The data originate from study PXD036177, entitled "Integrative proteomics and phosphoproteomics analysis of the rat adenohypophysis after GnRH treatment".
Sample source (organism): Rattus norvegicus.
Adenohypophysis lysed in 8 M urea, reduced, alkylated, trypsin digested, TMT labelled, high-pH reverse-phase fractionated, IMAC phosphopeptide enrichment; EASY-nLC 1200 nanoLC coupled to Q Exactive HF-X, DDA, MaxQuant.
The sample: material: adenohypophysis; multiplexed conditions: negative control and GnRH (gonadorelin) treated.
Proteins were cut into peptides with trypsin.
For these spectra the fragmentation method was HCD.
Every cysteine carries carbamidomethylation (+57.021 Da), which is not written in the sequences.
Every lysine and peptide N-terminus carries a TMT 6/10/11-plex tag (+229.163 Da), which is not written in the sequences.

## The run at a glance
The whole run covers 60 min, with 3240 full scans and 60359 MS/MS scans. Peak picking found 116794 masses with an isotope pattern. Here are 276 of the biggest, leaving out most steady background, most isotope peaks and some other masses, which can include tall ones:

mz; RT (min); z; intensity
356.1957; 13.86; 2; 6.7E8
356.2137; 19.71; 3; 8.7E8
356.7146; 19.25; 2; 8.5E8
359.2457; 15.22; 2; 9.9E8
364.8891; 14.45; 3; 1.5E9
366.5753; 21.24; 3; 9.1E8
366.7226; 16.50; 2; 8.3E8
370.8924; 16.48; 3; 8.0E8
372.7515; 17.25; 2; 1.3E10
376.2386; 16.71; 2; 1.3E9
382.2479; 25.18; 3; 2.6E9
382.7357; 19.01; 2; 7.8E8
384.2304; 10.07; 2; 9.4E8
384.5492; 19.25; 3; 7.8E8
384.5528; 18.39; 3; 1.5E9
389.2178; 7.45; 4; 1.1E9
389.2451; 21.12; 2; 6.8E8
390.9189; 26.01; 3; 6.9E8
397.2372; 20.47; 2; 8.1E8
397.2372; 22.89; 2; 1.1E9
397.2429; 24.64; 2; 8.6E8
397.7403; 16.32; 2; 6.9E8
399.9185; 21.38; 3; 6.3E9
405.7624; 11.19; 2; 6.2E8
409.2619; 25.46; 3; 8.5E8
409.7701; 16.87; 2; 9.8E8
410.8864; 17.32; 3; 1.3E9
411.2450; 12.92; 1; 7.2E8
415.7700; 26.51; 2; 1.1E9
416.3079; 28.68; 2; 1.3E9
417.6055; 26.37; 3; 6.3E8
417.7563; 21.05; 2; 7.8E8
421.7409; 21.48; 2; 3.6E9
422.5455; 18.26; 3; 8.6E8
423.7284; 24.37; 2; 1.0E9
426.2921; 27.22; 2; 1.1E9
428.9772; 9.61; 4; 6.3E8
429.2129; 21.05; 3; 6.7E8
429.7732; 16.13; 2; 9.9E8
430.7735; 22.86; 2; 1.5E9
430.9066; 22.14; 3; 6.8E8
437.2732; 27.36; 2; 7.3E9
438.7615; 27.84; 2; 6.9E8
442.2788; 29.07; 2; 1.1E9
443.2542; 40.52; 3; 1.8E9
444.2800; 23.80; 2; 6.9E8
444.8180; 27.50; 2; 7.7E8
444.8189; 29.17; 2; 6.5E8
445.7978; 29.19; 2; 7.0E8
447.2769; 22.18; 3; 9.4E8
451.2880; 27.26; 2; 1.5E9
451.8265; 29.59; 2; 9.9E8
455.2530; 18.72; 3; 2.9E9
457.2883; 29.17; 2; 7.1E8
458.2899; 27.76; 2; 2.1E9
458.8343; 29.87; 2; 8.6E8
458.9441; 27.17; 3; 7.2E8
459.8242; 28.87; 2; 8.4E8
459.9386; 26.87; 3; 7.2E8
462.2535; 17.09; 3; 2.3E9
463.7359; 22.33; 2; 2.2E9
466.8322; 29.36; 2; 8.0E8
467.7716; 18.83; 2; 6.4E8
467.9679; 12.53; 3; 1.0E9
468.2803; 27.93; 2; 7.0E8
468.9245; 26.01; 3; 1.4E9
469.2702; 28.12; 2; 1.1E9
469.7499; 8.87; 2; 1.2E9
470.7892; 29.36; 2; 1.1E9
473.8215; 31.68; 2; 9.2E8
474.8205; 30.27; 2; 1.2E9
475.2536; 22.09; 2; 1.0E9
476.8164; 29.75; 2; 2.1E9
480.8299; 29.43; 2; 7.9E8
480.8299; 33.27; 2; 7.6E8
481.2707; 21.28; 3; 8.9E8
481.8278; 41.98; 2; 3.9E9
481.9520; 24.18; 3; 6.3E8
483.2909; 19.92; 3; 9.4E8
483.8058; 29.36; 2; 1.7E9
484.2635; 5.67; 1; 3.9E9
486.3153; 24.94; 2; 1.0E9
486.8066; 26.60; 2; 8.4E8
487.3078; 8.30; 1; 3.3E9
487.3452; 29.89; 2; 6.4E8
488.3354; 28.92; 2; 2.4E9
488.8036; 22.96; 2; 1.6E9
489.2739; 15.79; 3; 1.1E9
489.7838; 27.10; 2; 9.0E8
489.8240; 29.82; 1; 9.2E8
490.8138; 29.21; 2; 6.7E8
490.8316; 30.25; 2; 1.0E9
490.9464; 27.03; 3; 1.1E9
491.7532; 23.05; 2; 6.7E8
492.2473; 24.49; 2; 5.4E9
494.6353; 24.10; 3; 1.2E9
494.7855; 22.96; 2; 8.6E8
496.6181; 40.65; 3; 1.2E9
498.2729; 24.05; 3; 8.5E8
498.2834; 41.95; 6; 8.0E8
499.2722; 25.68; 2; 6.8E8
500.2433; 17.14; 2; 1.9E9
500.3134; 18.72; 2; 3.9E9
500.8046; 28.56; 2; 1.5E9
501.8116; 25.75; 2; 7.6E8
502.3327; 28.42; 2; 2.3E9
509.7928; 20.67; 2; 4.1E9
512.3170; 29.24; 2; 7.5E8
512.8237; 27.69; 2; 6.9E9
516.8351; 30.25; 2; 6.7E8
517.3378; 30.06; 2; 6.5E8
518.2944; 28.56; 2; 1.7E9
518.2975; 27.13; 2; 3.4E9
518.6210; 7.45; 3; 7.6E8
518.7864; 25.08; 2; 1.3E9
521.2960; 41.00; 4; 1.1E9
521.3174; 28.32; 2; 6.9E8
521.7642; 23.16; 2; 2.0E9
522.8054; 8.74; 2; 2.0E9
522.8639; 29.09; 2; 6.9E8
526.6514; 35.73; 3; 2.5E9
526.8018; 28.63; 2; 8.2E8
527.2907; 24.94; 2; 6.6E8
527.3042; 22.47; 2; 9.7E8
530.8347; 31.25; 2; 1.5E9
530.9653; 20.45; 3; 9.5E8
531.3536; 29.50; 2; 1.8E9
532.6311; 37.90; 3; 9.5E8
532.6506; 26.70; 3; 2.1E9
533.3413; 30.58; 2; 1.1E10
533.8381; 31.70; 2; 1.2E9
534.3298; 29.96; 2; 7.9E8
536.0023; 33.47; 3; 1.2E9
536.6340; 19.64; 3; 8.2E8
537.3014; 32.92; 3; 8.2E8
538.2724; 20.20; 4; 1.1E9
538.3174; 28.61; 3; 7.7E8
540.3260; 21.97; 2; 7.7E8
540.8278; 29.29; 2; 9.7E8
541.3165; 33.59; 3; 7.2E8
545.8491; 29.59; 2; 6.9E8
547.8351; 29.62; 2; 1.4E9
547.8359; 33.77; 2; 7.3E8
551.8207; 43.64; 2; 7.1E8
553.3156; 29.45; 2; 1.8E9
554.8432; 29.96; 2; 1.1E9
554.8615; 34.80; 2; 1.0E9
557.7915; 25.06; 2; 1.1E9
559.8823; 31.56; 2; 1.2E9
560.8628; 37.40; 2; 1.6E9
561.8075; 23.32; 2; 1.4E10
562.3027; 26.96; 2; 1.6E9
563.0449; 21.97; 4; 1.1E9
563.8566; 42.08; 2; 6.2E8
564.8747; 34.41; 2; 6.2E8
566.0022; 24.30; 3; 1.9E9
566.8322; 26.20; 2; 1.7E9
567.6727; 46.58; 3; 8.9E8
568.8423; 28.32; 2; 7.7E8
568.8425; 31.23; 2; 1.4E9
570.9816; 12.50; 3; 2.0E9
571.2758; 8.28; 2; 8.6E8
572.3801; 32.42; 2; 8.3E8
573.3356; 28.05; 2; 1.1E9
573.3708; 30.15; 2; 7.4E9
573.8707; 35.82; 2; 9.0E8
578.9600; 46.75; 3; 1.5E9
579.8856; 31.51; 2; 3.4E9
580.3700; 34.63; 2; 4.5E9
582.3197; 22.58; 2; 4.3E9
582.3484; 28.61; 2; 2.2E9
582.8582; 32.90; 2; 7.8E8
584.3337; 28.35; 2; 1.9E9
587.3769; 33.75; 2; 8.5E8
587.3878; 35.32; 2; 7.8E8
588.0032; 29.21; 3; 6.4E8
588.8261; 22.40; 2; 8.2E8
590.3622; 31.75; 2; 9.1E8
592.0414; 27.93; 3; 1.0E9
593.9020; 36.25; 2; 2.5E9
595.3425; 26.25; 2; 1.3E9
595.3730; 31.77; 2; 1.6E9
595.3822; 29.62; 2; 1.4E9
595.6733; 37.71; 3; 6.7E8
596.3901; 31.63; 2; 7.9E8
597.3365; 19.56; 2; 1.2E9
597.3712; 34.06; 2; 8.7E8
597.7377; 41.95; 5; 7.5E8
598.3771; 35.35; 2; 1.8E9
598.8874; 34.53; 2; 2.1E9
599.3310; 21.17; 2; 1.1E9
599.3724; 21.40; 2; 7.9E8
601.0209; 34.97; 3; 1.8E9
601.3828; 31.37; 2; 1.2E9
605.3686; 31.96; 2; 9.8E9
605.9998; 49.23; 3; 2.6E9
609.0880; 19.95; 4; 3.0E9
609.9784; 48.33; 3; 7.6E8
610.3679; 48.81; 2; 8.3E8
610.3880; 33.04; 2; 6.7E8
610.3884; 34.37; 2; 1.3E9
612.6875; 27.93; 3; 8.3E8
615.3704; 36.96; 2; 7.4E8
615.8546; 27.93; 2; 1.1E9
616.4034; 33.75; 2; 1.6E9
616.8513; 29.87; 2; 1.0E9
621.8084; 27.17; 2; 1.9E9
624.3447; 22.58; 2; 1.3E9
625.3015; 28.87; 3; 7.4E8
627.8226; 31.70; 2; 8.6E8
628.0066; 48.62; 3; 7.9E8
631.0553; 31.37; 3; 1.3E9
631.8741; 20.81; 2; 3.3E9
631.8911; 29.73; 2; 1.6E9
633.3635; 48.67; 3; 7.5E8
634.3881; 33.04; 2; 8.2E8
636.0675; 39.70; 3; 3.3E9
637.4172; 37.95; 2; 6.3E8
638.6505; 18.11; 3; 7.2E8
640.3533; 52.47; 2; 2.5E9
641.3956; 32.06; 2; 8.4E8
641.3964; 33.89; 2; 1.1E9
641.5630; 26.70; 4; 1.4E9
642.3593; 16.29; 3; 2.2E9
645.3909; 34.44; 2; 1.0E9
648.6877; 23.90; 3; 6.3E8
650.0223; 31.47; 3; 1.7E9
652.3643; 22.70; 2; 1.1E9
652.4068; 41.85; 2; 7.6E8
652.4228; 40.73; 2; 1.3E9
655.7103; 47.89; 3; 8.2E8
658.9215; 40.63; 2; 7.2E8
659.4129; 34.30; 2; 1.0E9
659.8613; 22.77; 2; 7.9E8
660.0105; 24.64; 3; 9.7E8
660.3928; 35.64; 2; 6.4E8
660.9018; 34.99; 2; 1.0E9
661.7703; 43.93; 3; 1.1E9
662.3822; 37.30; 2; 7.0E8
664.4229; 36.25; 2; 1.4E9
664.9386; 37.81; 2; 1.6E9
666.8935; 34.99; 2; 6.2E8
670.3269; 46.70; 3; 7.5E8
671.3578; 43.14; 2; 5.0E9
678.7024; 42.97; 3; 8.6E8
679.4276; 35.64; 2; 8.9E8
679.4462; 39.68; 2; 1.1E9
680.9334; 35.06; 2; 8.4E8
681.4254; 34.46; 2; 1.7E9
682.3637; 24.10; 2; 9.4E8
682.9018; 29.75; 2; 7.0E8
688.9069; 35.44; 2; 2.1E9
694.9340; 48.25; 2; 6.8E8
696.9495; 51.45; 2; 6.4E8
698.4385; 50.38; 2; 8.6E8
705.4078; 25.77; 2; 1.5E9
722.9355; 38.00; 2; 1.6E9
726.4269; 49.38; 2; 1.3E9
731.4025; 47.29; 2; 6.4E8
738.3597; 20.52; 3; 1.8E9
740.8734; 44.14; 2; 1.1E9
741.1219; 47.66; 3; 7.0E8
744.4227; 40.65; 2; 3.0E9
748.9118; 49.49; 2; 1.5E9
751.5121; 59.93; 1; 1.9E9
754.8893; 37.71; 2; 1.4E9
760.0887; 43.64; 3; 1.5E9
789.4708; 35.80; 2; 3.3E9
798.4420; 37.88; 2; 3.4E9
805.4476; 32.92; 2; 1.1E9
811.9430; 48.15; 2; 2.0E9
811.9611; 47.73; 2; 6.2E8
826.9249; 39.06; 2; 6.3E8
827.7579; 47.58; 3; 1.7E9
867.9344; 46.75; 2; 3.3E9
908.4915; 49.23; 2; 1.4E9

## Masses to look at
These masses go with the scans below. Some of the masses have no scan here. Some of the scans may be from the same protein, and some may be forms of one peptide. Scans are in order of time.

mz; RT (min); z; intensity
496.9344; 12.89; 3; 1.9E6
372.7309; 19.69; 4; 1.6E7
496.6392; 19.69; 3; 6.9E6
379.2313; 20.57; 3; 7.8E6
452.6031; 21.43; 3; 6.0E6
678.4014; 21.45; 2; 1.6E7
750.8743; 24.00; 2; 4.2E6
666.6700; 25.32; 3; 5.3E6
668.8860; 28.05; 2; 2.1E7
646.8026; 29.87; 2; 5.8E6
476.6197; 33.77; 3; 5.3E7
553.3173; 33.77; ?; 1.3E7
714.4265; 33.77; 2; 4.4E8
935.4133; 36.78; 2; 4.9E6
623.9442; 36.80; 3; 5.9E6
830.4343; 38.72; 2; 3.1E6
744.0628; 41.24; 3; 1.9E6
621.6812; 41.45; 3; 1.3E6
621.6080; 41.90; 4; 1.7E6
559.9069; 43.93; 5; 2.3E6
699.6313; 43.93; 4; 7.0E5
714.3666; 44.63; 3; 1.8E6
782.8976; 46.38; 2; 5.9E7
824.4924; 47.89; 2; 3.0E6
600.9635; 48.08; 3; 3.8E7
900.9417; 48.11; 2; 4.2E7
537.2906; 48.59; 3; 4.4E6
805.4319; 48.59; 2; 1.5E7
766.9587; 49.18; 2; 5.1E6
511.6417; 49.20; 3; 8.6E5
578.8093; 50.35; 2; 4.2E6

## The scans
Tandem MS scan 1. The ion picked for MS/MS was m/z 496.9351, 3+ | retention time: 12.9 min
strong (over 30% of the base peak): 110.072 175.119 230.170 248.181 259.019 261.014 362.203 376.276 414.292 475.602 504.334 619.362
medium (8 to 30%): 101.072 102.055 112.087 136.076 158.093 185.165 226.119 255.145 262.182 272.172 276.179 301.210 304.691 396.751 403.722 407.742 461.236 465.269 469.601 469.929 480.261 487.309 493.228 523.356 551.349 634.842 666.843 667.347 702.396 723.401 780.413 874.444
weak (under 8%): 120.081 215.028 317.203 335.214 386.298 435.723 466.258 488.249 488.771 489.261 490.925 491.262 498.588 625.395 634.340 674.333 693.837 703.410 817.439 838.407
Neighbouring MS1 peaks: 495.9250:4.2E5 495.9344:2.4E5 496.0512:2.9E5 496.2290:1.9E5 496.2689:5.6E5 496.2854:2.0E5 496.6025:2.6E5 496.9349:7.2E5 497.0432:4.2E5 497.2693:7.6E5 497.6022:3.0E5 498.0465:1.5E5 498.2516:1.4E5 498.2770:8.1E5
Peaks accounted for:
376.276: y1+
504.334: y2+
619.362: y3+
301.210: b1+
414.292: b2+
551.349: b3+
276.179: b3++
304.691: b4++
723.401: b5+
362.203: b5++
435.723: b6++
493.228: b7++
487.309: y2-NH3+
702.396: y4-CH4SO+
874.444: y6-CH4SO+
386.298: a2+
523.356: a3+
475.602: prec-CH4SO+++
490.925: prec-H2O+++
491.262: prec-NH3+++
101.072: imm. Q
110.072: imm. H
230.170: cleaved tag
Top hit: ALHGDM[Oxidation]DQK
Chance of being right: 99%
Protein: Eukaryotic initiation factor 4A-II (Eif4a2, Q5RKI1)

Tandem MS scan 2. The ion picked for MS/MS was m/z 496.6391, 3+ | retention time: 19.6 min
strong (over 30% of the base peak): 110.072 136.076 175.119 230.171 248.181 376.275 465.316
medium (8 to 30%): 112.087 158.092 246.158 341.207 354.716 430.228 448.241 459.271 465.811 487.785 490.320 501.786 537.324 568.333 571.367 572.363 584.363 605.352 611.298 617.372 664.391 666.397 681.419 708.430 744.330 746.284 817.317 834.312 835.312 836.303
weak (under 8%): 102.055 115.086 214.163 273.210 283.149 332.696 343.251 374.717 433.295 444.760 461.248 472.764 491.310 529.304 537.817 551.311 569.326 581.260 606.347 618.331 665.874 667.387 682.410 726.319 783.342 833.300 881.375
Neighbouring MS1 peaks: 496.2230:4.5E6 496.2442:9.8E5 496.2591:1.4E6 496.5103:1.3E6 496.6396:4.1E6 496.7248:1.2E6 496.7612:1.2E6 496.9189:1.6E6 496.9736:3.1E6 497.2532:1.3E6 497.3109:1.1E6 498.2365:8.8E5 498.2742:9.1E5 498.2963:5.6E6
Peaks accounted for:
175.119: y1+
584.363: y5+
681.419: y6+
341.207: y6++
459.271: y8++
343.251: b1+
571.367: b3+
708.430: b4+
354.716: b4++
158.092: y1-NH3+
664.391: y6-NH3+
332.696: y6-NH3++
102.055: imm. E
110.072: imm. H
112.087: imm. R-NH3
230.171: cleaved tag
Top hit: LVEHVPGRPVR
Chance of being right: 99%
Protein: Basement membrane-specific heparan sulfate proteoglycan core protein (Lama1, D4A409)

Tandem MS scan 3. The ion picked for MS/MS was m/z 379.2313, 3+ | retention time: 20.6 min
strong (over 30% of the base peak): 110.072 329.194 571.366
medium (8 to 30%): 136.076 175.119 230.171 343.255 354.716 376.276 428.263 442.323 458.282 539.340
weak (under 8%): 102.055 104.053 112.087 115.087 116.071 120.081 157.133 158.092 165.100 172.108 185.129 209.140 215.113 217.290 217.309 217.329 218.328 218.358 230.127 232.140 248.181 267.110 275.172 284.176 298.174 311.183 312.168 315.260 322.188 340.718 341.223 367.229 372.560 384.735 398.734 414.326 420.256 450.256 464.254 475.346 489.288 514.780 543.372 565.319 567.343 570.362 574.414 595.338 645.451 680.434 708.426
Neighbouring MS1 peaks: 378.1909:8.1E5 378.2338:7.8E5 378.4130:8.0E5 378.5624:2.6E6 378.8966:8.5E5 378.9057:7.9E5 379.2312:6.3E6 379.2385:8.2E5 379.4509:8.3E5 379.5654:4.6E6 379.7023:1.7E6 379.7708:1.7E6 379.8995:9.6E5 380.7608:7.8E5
Relative to scan 2, the neutral mass is about 352.22 Da lighter. Shared peaks include that scan's b1+, b3+, b4+, b4++ and y1+. Shifted by that mass, divided by the ion's charge: scan 2's y5+ to 232.140 (y2+ here), y6+ to 329.194 (y3+ here), y6++ to 165.100 (y3++ here).
Peaks accounted for:
175.119: y1+
232.140: y2+
329.194: y3+
165.100: y3++
428.263: y4+
565.319: y5+
343.255: b1+
442.323: b2+
571.366: b3+
708.426: b4+
354.716: b4++
158.092: y1-NH3+
215.113: y2-NH3+
311.183: y3-H2O+
312.168: y3-NH3+
315.260: a1+
414.326: a2+
543.372: a3+
680.434: a4+
267.110: int EH
102.055: imm. E
110.072: imm. H
112.087: imm. R-NH3
230.171: cleaved tag
Top hit: LVEHVPGR
Chance of being right: 99%
Protein: Basement membrane-specific heparan sulfate proteoglycan core protein (Lama1, D4A409)

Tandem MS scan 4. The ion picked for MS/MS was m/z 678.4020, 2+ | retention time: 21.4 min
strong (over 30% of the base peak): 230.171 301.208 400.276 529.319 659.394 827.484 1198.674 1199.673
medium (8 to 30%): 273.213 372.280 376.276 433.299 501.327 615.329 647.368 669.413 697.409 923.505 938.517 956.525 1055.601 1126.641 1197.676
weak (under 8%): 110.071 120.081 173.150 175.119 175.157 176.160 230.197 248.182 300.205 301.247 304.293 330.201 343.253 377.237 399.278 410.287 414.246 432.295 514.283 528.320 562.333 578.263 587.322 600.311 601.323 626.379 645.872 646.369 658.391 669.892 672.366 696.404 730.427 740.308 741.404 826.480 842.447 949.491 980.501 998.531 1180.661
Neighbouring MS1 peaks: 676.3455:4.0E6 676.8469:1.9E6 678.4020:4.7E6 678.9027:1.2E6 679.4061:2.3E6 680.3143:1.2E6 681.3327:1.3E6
Peaks accounted for:
376.276: y1+
433.299: y2+
562.333: y3+
659.394: y4+
330.201: y4++
730.427: y5+
827.484: y6+
414.246: y6++
956.525: y7+
1055.601: y8+
301.208: b1+
400.276: b2+
529.319: b3+
626.379: b4+
697.409: b5+
923.505: b7+
938.517: y7-H2O+
273.213: a1+
372.280: a2+
501.327: a3+
669.413: a5+
669.892: prec-NH3++
230.171: cleaved tag
Top hit: AVEPAPEGK
Chance of being right: 99%
Protein: Basement membrane-specific heparan sulfate proteoglycan core protein (Lama1, D4A409)

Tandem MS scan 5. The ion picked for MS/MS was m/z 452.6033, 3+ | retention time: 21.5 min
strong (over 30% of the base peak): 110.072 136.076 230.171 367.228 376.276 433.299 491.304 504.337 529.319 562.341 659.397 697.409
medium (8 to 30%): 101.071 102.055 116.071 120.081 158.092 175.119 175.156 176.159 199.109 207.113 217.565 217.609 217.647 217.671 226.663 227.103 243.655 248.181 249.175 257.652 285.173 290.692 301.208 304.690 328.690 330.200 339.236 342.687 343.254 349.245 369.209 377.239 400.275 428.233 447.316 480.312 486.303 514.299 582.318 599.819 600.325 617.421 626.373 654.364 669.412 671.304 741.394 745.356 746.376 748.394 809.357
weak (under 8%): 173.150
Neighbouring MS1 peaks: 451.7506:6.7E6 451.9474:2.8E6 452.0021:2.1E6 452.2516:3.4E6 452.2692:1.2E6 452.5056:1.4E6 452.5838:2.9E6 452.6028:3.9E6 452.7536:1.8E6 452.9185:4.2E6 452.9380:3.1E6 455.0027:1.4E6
Same neutral mass as scan 4, at another charge and at about the same time. The peaks in common include scan 4's b3+, b4+, b5+, y1+, y2+, y3+, y4+ and y4++.
Peaks accounted for:
376.276: y1+
433.299: y2+
562.341: y3+
659.397: y4+
330.200: y4++
301.208: b1+
400.275: b2+
529.319: b3+
626.373: b4+
697.409: b5+
669.412: a5+
102.055: imm. E
230.171: cleaved tag
Top hit: AVEPAPEGK
Chance of being right: 99%
Protein: Basement membrane-specific heparan sulfate proteoglycan core protein (Lama1, D4A409)

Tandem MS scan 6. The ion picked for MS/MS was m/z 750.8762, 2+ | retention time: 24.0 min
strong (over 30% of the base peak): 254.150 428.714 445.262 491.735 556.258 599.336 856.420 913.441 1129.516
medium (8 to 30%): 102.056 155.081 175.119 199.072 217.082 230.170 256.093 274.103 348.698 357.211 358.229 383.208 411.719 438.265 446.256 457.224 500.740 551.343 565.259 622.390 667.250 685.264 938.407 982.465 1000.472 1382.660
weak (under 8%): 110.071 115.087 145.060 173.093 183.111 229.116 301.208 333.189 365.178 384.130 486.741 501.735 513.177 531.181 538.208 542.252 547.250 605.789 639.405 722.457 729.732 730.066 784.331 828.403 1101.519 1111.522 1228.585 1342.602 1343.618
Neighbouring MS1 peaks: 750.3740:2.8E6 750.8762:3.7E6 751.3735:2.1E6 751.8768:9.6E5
Peaks accounted for: no assignments
Top hit: no reliable match

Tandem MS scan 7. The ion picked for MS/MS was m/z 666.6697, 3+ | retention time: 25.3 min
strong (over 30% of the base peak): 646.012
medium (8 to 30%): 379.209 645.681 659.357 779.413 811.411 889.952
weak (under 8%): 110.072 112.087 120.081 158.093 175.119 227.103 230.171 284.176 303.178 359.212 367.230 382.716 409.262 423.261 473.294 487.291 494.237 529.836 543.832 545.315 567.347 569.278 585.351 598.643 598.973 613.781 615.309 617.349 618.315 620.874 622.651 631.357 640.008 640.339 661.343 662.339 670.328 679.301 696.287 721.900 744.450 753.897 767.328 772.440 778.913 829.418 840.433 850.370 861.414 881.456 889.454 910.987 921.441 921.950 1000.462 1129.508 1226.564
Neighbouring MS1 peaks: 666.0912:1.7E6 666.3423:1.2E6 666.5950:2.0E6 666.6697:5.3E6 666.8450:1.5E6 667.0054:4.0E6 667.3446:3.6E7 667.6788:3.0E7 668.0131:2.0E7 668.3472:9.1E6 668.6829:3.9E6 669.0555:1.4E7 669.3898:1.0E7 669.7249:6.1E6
Peaks accounted for:
175.119: y1+
303.178: y2+
569.278: y4+
670.328: y5+
840.433: y7+
1000.462: y8+
1129.508: y9+
1226.564: y10+
613.781: y10++
545.315: b3+
659.357: b4+
772.440: b5+
158.093: y1-NH3+
744.450: a5+
110.072: imm. H
112.087: imm. R-NH3
230.171: cleaved tag
Top hit: SVENLPECGITHEQR
Chance of being right: 90%
Protein: Phosphatidylinositol 4-kinase beta (Pi4kb, O08561)

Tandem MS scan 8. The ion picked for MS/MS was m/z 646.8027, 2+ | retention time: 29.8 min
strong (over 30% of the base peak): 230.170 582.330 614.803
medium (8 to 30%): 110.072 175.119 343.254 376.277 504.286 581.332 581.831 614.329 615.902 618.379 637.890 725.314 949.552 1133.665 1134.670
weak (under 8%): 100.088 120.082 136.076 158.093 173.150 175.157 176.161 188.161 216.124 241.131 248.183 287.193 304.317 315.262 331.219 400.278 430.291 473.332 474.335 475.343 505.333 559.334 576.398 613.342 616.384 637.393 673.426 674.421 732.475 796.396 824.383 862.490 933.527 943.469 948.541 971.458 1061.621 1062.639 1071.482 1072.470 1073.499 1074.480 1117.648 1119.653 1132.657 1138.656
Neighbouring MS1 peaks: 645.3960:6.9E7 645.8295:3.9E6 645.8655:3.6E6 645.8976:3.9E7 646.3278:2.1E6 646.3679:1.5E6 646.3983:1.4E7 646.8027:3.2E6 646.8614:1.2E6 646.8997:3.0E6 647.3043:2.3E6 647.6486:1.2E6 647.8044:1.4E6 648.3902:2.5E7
Peaks accounted for:
175.119: y1+
287.193: b1+
725.314: b4+
824.383: b5+
971.458: b6+
158.093: y1-NH3+
614.803: prec-CH4SO++
120.082: imm. F
136.076: imm. Y
230.170: cleaved tag
Top hit: GYCDVFM[Oxidation]R
Chance of being right: 90%
Protein: Disintegrin and metalloproteinase domain-containing protein 10 (Adam10, Q10743)

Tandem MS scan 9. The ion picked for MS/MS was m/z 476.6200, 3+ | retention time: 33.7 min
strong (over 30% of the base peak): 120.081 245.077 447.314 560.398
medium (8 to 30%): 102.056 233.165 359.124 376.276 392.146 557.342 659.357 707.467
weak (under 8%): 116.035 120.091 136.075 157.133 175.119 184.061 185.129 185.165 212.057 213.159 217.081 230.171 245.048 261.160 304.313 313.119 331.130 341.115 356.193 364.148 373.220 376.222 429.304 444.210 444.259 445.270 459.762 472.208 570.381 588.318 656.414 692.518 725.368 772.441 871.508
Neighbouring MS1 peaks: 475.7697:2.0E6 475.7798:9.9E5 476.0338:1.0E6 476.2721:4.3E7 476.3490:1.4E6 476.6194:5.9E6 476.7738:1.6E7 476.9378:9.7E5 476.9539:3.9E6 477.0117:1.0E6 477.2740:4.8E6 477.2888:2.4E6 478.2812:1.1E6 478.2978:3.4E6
Peaks accounted for:
175.119: y1+
373.220: y3+
444.259: y4+
557.342: y5+
656.414: y6+
588.318: b3+
659.357: b4+
772.441: b5+
871.508: b6+
356.193: y3-NH3+
102.056: imm. E
230.171: cleaved tag
Top hit: ETQALVLAPTR
Chance of being right: 90%
Protein: Eukaryotic initiation factor 4A-II (Eif4a2, Q5RKI1)

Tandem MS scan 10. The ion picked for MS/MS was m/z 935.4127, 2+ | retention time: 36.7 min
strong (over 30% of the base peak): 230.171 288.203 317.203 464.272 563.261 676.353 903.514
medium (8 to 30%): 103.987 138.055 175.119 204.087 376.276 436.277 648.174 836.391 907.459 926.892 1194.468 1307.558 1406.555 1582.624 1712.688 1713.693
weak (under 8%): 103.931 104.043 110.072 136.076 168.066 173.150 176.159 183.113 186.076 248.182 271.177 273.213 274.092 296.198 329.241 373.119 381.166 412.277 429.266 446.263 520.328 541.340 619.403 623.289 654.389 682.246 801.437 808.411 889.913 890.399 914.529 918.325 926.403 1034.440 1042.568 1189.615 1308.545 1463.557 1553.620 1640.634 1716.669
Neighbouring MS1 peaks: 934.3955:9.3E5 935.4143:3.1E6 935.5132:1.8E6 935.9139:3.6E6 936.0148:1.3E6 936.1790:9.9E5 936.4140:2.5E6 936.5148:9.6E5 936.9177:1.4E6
Peaks accounted for:
175.119: y1+
288.203: y2+
563.261: y4+
1034.440: y8+
1194.468: y9+
1406.555: y11+
1553.620: y12+
317.203: b1+
464.272: b2+
676.353: b4+
836.391: b5+
1307.558: b9+
1582.624: b11+
271.177: y2-NH3+
446.263: b2-H2O+
436.277: a2+
926.403: prec-H2O++
926.892: prec-NH3++
373.119: int PDC
648.174: int PCDCD
230.171: cleaved tag
Top hit: SFPDCVPCDCDLR
Chance of being right: 99%
Protein: Basement membrane-specific heparan sulfate proteoglycan core protein (Lama1, D4A409)

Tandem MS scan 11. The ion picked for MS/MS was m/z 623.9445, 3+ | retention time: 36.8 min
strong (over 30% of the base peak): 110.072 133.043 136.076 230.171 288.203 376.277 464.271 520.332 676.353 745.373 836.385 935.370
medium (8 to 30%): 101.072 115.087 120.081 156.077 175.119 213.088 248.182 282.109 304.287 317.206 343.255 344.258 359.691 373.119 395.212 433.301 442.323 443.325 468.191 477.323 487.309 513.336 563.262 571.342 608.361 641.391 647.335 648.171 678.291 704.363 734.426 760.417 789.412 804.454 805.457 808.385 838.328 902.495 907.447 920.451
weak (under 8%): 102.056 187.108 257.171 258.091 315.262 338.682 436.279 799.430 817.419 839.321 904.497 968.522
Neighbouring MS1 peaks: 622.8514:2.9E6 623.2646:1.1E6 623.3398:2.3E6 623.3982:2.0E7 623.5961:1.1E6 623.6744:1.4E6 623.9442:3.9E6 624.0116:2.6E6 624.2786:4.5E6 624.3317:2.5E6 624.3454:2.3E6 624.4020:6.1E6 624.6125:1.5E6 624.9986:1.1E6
The same neutral mass as scan 10, at another charge and at about the same time. Recurring here: that scan's b1+, b2+, b4+, b5+, y1+, y2+ and y4+.
Peaks accounted for:
175.119: y1+
288.203: y2+
563.262: y4+
678.291: y5+
838.328: y6+
935.370: y7+
468.191: y7++
317.206: b1+
464.271: b2+
676.353: b4+
836.385: b5+
436.279: a2+
808.385: a5+
373.119: int PDC
120.081: imm. F
133.043: imm. C(cam)
230.171: cleaved tag
Top hit: SFPDCVPCDCDLR
Chance of being right: 99%
Protein: Basement membrane-specific heparan sulfate proteoglycan core protein (Lama1, D4A409)

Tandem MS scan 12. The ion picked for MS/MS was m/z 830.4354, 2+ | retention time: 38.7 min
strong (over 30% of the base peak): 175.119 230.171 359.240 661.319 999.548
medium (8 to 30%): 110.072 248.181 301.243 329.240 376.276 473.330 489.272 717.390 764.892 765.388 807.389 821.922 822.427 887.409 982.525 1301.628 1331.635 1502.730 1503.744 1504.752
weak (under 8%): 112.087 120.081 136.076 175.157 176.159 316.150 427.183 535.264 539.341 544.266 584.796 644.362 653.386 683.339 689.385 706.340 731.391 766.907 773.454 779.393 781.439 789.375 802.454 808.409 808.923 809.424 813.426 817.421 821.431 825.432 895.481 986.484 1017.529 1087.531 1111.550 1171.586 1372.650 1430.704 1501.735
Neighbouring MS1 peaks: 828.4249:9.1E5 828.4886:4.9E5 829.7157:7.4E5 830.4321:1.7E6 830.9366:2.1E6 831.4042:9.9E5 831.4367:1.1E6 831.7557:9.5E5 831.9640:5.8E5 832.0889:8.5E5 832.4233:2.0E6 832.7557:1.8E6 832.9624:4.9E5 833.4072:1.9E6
Peaks accounted for:
175.119: y1+
359.240: y3+
773.454: y7+
999.548: y9+
1331.635: y12+
329.240: b1+
489.272: b2+
661.319: b4+
887.409: b6+
986.484: b7+
1087.531: b8+
1301.628: b10+
982.525: y9-NH3+
301.243: a1+
821.431: prec-H2O++
821.922: prec-NH3++
316.150: int TVD
112.087: imm. R-NH3
230.171: cleaved tag
822.427: prec-NH3++ isotope
Top hit: VCGDPEVTVDALR
Chance of being right: 99%
Protein: E3 ubiquitin-protein ligase HECTD3 (Hectd3, F1LVZ9)

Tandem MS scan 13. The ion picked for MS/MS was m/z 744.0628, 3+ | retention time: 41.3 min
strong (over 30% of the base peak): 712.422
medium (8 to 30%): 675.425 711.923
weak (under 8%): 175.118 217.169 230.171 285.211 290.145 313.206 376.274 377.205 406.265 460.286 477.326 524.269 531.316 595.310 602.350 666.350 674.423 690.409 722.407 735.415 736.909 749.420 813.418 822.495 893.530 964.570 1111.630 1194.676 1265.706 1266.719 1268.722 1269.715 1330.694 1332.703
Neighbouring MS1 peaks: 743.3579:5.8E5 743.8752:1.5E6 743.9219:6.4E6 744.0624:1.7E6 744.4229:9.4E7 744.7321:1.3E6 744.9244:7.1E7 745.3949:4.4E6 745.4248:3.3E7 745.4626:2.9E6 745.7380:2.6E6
Peaks accounted for: no assignments
Top hit: unassigned
Part of the spectrum fits: M[Oxidation]FAAFPTTK, 2+, precursor 744.42. Ions: y1+ 376.274, y2+ 477.326, b3+ 595.310, b4+ 666.350, y4+ 675.425, b5+ 813.418, y5+ 822.495, y6+ 893.530, y7+ 964.570, y8+ 1111.630

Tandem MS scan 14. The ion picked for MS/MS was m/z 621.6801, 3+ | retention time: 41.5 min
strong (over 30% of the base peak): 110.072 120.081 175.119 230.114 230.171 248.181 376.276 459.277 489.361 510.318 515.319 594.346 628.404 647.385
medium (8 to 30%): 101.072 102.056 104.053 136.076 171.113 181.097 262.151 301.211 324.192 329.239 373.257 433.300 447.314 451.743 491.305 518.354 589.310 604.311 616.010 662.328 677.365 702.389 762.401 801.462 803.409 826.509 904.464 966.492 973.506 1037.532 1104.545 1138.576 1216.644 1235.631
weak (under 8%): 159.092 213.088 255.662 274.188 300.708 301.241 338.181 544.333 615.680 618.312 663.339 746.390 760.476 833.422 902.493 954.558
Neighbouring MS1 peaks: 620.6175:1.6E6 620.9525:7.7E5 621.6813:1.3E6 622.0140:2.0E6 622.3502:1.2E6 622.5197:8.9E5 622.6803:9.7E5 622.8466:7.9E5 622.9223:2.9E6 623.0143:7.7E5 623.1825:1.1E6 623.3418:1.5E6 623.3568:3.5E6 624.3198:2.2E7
Peaks accounted for:
175.119: y1+
274.188: y2+
373.257: y3+
510.318: y4+
255.662: y4++
324.192: y5++
762.401: y6+
966.492: y8+
1037.532: y9+
1138.576: y10+
1235.631: y11+
329.239: b1+
515.319: b2+
628.404: b3+
826.509: b5+
954.558: b7+
677.365: b10++
301.241: a1+
615.680: prec-H2O+++
616.010: prec-NH3+++
230.114: int TAG
110.072: imm. H
120.081: imm. F
159.092: imm. W
230.171: cleaved tag
Top hit: VWLPTAGFDHHVVR
Chance of being right: 99%
Protein: Phosphatidylinositol 4-kinase beta (Pi4kb, O08561)

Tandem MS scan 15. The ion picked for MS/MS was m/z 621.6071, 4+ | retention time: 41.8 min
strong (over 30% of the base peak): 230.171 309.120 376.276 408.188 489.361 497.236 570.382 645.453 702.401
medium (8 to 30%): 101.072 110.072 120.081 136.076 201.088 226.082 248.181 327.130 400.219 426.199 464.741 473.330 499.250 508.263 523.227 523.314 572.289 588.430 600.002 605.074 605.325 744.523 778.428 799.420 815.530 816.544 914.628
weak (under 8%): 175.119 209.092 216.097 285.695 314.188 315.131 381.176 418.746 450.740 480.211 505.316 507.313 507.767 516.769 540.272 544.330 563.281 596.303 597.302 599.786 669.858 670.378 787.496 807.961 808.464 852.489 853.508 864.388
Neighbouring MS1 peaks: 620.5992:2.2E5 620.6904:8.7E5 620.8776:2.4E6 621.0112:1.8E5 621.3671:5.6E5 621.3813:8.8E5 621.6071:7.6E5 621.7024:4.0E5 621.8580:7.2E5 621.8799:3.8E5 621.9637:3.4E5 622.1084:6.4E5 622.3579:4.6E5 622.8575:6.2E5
Peaks accounted for:
376.276: y1+
473.330: y2+
570.382: y3+
285.695: y3++
778.428: y12++
544.330: b3+
702.401: b5+
669.858: y10-NH3++
101.072: imm. Q
110.072: imm. H
136.076: imm. Y
230.171: cleaved tag
Top hit: SLNTGIITVQNYGSHVPPK
Chance of being right: 90%
Protein: Disintegrin and metalloproteinase domain-containing protein 10 (Adam10, Q10743)

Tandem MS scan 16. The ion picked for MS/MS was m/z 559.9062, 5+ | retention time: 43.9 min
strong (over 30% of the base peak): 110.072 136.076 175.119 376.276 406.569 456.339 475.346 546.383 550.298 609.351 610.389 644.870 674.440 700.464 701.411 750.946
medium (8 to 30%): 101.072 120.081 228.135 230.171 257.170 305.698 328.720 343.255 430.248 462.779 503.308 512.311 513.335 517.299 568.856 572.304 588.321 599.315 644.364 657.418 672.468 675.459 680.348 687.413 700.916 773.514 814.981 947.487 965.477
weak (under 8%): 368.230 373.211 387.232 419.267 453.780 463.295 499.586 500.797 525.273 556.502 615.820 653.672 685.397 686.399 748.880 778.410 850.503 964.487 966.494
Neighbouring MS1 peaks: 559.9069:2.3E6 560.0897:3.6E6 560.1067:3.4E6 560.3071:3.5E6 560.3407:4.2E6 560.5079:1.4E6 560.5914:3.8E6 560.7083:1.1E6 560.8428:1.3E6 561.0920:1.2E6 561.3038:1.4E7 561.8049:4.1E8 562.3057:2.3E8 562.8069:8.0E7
Peaks accounted for:
376.276: y1+
513.335: y2+
257.170: y2++
610.389: y3+
305.698: y3++
387.232: y4++
500.797: y6++
615.820: y8++
680.348: y9++
748.880: y10++
499.586: y10+++
653.672: y14+++
343.255: b1+
456.339: b2+
700.464: b4+
419.267: b5++
462.779: b6++
512.311: b7++
568.856: b8++
599.315: b13+++
453.780: b6-H2O++
503.308: b7-H2O++
672.468: a4+
556.502: prec-NH3^5
228.135: int IN
110.072: imm. H
120.081: imm. F
136.076: imm. Y
230.171: cleaved tag
Top hit: ILPFHSVIYHEDDINYPHK
Chance of being right: 99%
Protein: Disintegrin and metalloproteinase domain-containing protein 10 (Adam10, Q10743)

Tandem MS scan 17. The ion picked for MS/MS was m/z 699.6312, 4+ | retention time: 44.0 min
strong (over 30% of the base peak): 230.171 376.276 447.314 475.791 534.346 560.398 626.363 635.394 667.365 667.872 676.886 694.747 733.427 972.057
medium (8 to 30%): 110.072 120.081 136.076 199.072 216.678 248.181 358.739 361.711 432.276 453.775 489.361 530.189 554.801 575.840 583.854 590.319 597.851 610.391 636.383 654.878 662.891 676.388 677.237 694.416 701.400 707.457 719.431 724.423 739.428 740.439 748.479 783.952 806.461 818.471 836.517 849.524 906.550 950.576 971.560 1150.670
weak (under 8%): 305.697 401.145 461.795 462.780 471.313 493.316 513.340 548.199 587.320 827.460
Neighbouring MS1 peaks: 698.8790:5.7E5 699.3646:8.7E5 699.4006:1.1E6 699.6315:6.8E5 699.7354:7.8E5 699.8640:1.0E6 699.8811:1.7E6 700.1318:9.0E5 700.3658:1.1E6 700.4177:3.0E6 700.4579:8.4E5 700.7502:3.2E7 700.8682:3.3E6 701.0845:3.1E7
Same neutral mass as scan 16, in a different charge state and at about the same time. The peaks in common include that scan's b6++, y1+, y2+, y3+ and y3++.
Peaks accounted for:
376.276: y1+
513.340: y2+
610.391: y3+
305.697: y3++
462.780: b6++
906.550: b6-H2O+
453.775: b6-H2O++
110.072: imm. H
120.081: imm. F
136.076: imm. Y
230.171: cleaved tag
Top hit: ILPFHSVIYHEDDINYPHK
Chance of being right: 60%
Not ruled out: anything else, probability 40%
Protein: Disintegrin and metalloproteinase domain-containing protein 10 (Adam10, Q10743), if the peptide is right

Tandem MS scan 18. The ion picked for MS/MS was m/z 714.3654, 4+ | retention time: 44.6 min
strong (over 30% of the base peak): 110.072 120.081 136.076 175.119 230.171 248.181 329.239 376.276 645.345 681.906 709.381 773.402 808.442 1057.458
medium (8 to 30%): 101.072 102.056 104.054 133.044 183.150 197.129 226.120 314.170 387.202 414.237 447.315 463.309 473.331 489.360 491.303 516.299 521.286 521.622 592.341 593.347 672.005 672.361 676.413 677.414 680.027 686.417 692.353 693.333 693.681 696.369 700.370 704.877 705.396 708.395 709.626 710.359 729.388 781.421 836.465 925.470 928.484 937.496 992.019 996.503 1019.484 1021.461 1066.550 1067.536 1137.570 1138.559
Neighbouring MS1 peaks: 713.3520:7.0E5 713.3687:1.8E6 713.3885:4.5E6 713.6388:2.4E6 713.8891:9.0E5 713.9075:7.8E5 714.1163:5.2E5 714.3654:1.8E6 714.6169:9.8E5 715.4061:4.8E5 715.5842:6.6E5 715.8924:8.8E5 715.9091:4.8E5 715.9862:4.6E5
Peaks accounted for:
175.119: y1+
808.442: y7+
937.496: y8+
1137.570: y10+
516.299: b4+
645.345: b5+
773.402: b6+
101.072: imm. Q
102.056: imm. E
110.072: imm. H
133.044: imm. C(cam)
230.171: cleaved tag
Top hit: AAGSEQVELDTCLLAEEPTQGLHR with an M+1 precursor
Chance of being right: 90%
Protein: Basement membrane-specific heparan sulfate proteoglycan core protein (Lama1, D4A409)

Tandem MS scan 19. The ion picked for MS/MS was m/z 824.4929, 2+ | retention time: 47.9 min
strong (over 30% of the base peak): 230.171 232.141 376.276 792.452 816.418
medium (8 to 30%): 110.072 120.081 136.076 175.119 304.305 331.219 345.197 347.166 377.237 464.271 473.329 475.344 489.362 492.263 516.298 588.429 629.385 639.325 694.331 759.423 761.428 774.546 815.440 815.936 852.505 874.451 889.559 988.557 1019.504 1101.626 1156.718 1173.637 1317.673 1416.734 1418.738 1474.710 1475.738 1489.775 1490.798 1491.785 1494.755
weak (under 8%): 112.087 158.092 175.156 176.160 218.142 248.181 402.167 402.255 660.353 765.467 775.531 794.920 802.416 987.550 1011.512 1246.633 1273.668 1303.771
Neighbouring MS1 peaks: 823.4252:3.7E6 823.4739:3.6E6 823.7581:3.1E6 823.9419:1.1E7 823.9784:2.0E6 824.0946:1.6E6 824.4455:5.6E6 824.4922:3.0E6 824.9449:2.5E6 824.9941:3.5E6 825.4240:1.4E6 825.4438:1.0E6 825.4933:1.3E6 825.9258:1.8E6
Peaks accounted for:
376.276: y1+
475.344: y2+
588.429: y3+
889.559: y6+
1156.718: y9+
345.197: b1+
492.263: b2+
660.353: b4+
759.423: b5+
874.451: b6+
1173.637: b9+
464.271: a2+
120.081: imm. F
230.171: cleaved tag
Top hit: DFPAVDSVLVK
Chance of being right: 99%
Protein: E3 ubiquitin-protein ligase HECTD3 (Hectd3, F1LVZ9)

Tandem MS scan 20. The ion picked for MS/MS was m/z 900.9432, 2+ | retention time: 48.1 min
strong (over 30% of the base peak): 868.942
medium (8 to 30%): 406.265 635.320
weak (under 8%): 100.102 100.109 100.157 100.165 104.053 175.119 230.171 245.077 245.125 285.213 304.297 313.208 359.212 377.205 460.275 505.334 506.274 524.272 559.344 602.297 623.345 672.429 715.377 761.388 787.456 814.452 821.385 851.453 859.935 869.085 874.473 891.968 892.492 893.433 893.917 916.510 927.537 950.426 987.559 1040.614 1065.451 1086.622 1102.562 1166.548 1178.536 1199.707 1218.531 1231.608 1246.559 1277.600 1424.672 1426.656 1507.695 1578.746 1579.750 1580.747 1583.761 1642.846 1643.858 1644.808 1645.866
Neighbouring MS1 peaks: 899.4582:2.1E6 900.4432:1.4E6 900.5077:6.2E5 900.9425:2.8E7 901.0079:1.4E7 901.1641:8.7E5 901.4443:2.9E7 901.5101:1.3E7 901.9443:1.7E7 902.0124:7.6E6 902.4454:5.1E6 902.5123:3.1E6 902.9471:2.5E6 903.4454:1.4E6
Peaks accounted for:
175.119: y1+
506.274: y4+
635.320: y5+
821.385: y7+
950.426: y8+
1065.451: y9+
1178.536: y10+
1277.600: y11+
1424.672: y12+
377.205: b1+
524.272: b2+
623.345: b3+
851.453: b5+
1166.548: b8+
1426.656: b10+
245.125: y2-NH3+
460.275: b2-CH4SO+
559.344: b3-CH4SO+
672.429: b4-CH4SO+
787.456: b5-CH4SO+
1102.562: b8-CH4SO+
1231.608: b9-CH4SO+
868.942: prec-CH4SO++
104.053: imm. M
230.171: cleaved tag
Top hit: M[Oxidation]FVLDEADEMLSR
Chance of being right: 99%
Protein: Eukaryotic initiation factor 4A-II (Eif4a2, Q5RKI1)

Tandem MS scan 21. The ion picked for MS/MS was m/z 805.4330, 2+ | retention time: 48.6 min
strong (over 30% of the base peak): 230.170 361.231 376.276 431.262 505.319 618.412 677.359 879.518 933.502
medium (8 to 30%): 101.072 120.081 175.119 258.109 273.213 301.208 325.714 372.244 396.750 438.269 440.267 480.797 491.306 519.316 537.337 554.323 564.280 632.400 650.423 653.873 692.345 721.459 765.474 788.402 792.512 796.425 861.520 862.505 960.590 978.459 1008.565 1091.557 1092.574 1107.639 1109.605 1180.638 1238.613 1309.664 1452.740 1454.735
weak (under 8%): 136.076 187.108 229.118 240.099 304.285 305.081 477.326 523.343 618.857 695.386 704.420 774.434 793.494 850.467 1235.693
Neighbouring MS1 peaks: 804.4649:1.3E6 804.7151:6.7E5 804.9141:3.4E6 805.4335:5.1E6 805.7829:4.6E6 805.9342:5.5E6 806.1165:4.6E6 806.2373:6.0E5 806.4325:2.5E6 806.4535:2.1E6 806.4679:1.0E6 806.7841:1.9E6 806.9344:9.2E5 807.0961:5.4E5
Peaks accounted for:
175.119: y1+
564.280: y6+
677.359: y7+
978.459: y9+
1091.557: y10+
1238.613: y11+
1309.664: y12+
301.208: b1+
372.244: b2+
519.316: b3+
632.400: b4+
933.502: b6+
273.213: a1+
796.425: prec-H2O++
120.081: imm. F
230.170: cleaved tag
Top hit: AAFLWDLGSGSTR
Chance of being right: 99%
Protein: Basement membrane-specific heparan sulfate proteoglycan core protein (Lama1, D4A409)
Likely also present: AHVLAASVEQATENFLEK, 3+, precursor 805.78. Ions: y1+ 376.276, b2+ 438.269, y2+ 505.319, b3+ 537.337, b4+ 650.423, b5+ 721.459, y4+ 765.474, y5+ 879.518, y6+ 1008.565, b9+ 1107.639, y7+ 1109.605, y8+ 1180.638, b10+ 1235.693

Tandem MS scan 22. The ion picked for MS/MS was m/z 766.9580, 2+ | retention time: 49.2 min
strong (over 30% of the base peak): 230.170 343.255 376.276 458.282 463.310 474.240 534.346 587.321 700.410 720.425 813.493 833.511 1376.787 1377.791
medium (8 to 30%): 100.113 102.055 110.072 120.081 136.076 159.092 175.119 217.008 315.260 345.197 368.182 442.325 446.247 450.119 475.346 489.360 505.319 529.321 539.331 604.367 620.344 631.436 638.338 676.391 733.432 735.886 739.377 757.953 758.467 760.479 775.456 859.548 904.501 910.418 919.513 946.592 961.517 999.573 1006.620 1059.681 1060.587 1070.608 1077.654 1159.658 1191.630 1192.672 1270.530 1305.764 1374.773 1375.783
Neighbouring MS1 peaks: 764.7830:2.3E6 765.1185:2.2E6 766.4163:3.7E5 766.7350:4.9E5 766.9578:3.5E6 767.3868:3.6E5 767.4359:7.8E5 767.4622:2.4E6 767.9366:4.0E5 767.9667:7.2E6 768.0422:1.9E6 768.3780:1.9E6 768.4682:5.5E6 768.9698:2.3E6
Peaks accounted for:
376.276: y1+
463.310: y2+
534.346: y3+
720.425: y4+
833.511: y5+
946.592: y6+
1059.681: y7+
345.197: b1+
474.240: b2+
587.321: b3+
700.410: b4+
813.493: b5+
999.573: b6+
1070.608: b7+
446.247: a2+
757.953: prec-H2O++
102.055: imm. E
159.092: imm. W
230.170: cleaved tag
Top hit: DELLLWASK
Chance of being right: 99%
Protein: Basement membrane-specific heparan sulfate proteoglycan core protein (Lama1, D4A409)

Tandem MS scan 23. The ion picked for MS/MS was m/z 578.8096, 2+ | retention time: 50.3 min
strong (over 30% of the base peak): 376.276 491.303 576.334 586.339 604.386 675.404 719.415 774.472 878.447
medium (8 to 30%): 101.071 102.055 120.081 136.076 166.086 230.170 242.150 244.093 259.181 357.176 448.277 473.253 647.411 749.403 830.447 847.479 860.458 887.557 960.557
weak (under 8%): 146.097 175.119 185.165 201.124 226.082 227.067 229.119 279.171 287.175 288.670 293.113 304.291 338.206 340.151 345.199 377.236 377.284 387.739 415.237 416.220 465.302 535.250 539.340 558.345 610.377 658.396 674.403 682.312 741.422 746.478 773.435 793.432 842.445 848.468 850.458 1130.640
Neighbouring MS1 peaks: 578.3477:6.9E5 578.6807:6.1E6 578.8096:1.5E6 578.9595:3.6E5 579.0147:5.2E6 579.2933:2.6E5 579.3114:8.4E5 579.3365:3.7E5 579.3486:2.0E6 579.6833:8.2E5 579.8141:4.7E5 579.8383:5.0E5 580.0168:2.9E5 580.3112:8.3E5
Peaks accounted for:
166.086: y1+
279.171: y2+
345.199: b1+
473.253: b2+
586.339: b3+
749.403: b4+
878.447: b5+
558.345: a3+
101.071: imm. Q
102.055: imm. E
120.081: imm. F
136.076: imm. Y
230.170: cleaved tag
Top hit: DQIYEIF
Chance of being right: 98%
Protein: Eukaryotic initiation factor 4A-II (Eif4a2, Q5RKI1)

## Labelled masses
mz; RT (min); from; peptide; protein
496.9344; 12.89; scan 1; ALHGDM[Oxidation]DQK; Eif4a2
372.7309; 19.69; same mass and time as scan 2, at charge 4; LVEHVPGRPVR; Lama1
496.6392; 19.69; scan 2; LVEHVPGRPVR; Lama1
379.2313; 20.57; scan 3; LVEHVPGR; Lama1
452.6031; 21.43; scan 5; AVEPAPEGK; Lama1
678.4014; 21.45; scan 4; AVEPAPEGK; Lama1
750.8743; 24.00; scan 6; unlabelled; -
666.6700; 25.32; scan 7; SVENLPECGITHEQR; Pi4kb
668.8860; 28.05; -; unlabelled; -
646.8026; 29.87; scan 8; GYCDVFM[Oxidation]R; Adam10
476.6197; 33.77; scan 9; ETQALVLAPTR; Eif4a2
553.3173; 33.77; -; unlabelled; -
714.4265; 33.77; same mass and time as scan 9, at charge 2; ETQALVLAPTR; Eif4a2
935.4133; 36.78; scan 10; SFPDCVPCDCDLR; Lama1
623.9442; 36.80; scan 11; SFPDCVPCDCDLR; Lama1
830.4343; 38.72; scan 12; VCGDPEVTVDALR; Hectd3
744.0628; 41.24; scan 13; unlabelled; -
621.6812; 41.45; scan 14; VWLPTAGFDHHVVR; Pi4kb
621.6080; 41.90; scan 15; SLNTGIITVQNYGSHVPPK; Adam10
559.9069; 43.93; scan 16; ILPFHSVIYHEDDINYPHK; Adam10
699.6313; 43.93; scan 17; ILPFHSVIYHEDDINYPHK (uncertain); Adam10, if the peptide is right
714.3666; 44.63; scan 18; AAGSEQVELDTCLLAEEPTQGLHR with an M+1 precursor; Lama1
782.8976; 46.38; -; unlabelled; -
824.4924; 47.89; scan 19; DFPAVDSVLVK; Hectd3
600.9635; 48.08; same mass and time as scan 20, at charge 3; M[Oxidation]FVLDEADEMLSR; Eif4a2
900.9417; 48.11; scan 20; M[Oxidation]FVLDEADEMLSR; Eif4a2
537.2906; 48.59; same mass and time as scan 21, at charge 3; AAFLWDLGSGSTR; Lama1
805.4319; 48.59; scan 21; AAFLWDLGSGSTR; Lama1
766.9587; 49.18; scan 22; DELLLWASK; Lama1
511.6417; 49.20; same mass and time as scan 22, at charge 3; DELLLWASK; Lama1
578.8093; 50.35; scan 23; DQIYEIF; Eif4a2

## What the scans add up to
- Scans 1, 9, 20 and 23: 4 peptides of Eukaryotic initiation factor 4A-II (Eif4a2, Q5RKI1). These scans cover residues 101-111, 179-191, 195-201 and 302-310 of its 407 residues.
- Scans 2, 3, 4, 5, 10, 11, 18, 21 and 22: 7 peptides of Basement membrane-specific heparan sulfate proteoglycan core protein (Lama1, D4A409). These scans cover residues 59-69, 1090-1102, 1353-1361, 1846-1854, 2183-2195 and 2668-2691 of its 3083 residues.
- Scans 7 and 14: 2 peptides of Phosphatidylinositol 4-kinase beta (Pi4kb, O08561). These scans cover residues 367-380 and 428-442 of its 816 residues.
- Scans 8, 15 and 16: 3 peptides of Disintegrin and metalloproteinase domain-containing protein 10 (Adam10, Q10743). These scans cover residues 148-166, 358-376 and 638-645 of its 749 residues. Scan 17 may belong here too.
- Scans 12 and 19: 2 peptides of E3 ubiquitin-protein ligase HECTD3 (Hectd3, F1LVZ9). These scans cover residues 637-647 and 743-755 of its 861 residues.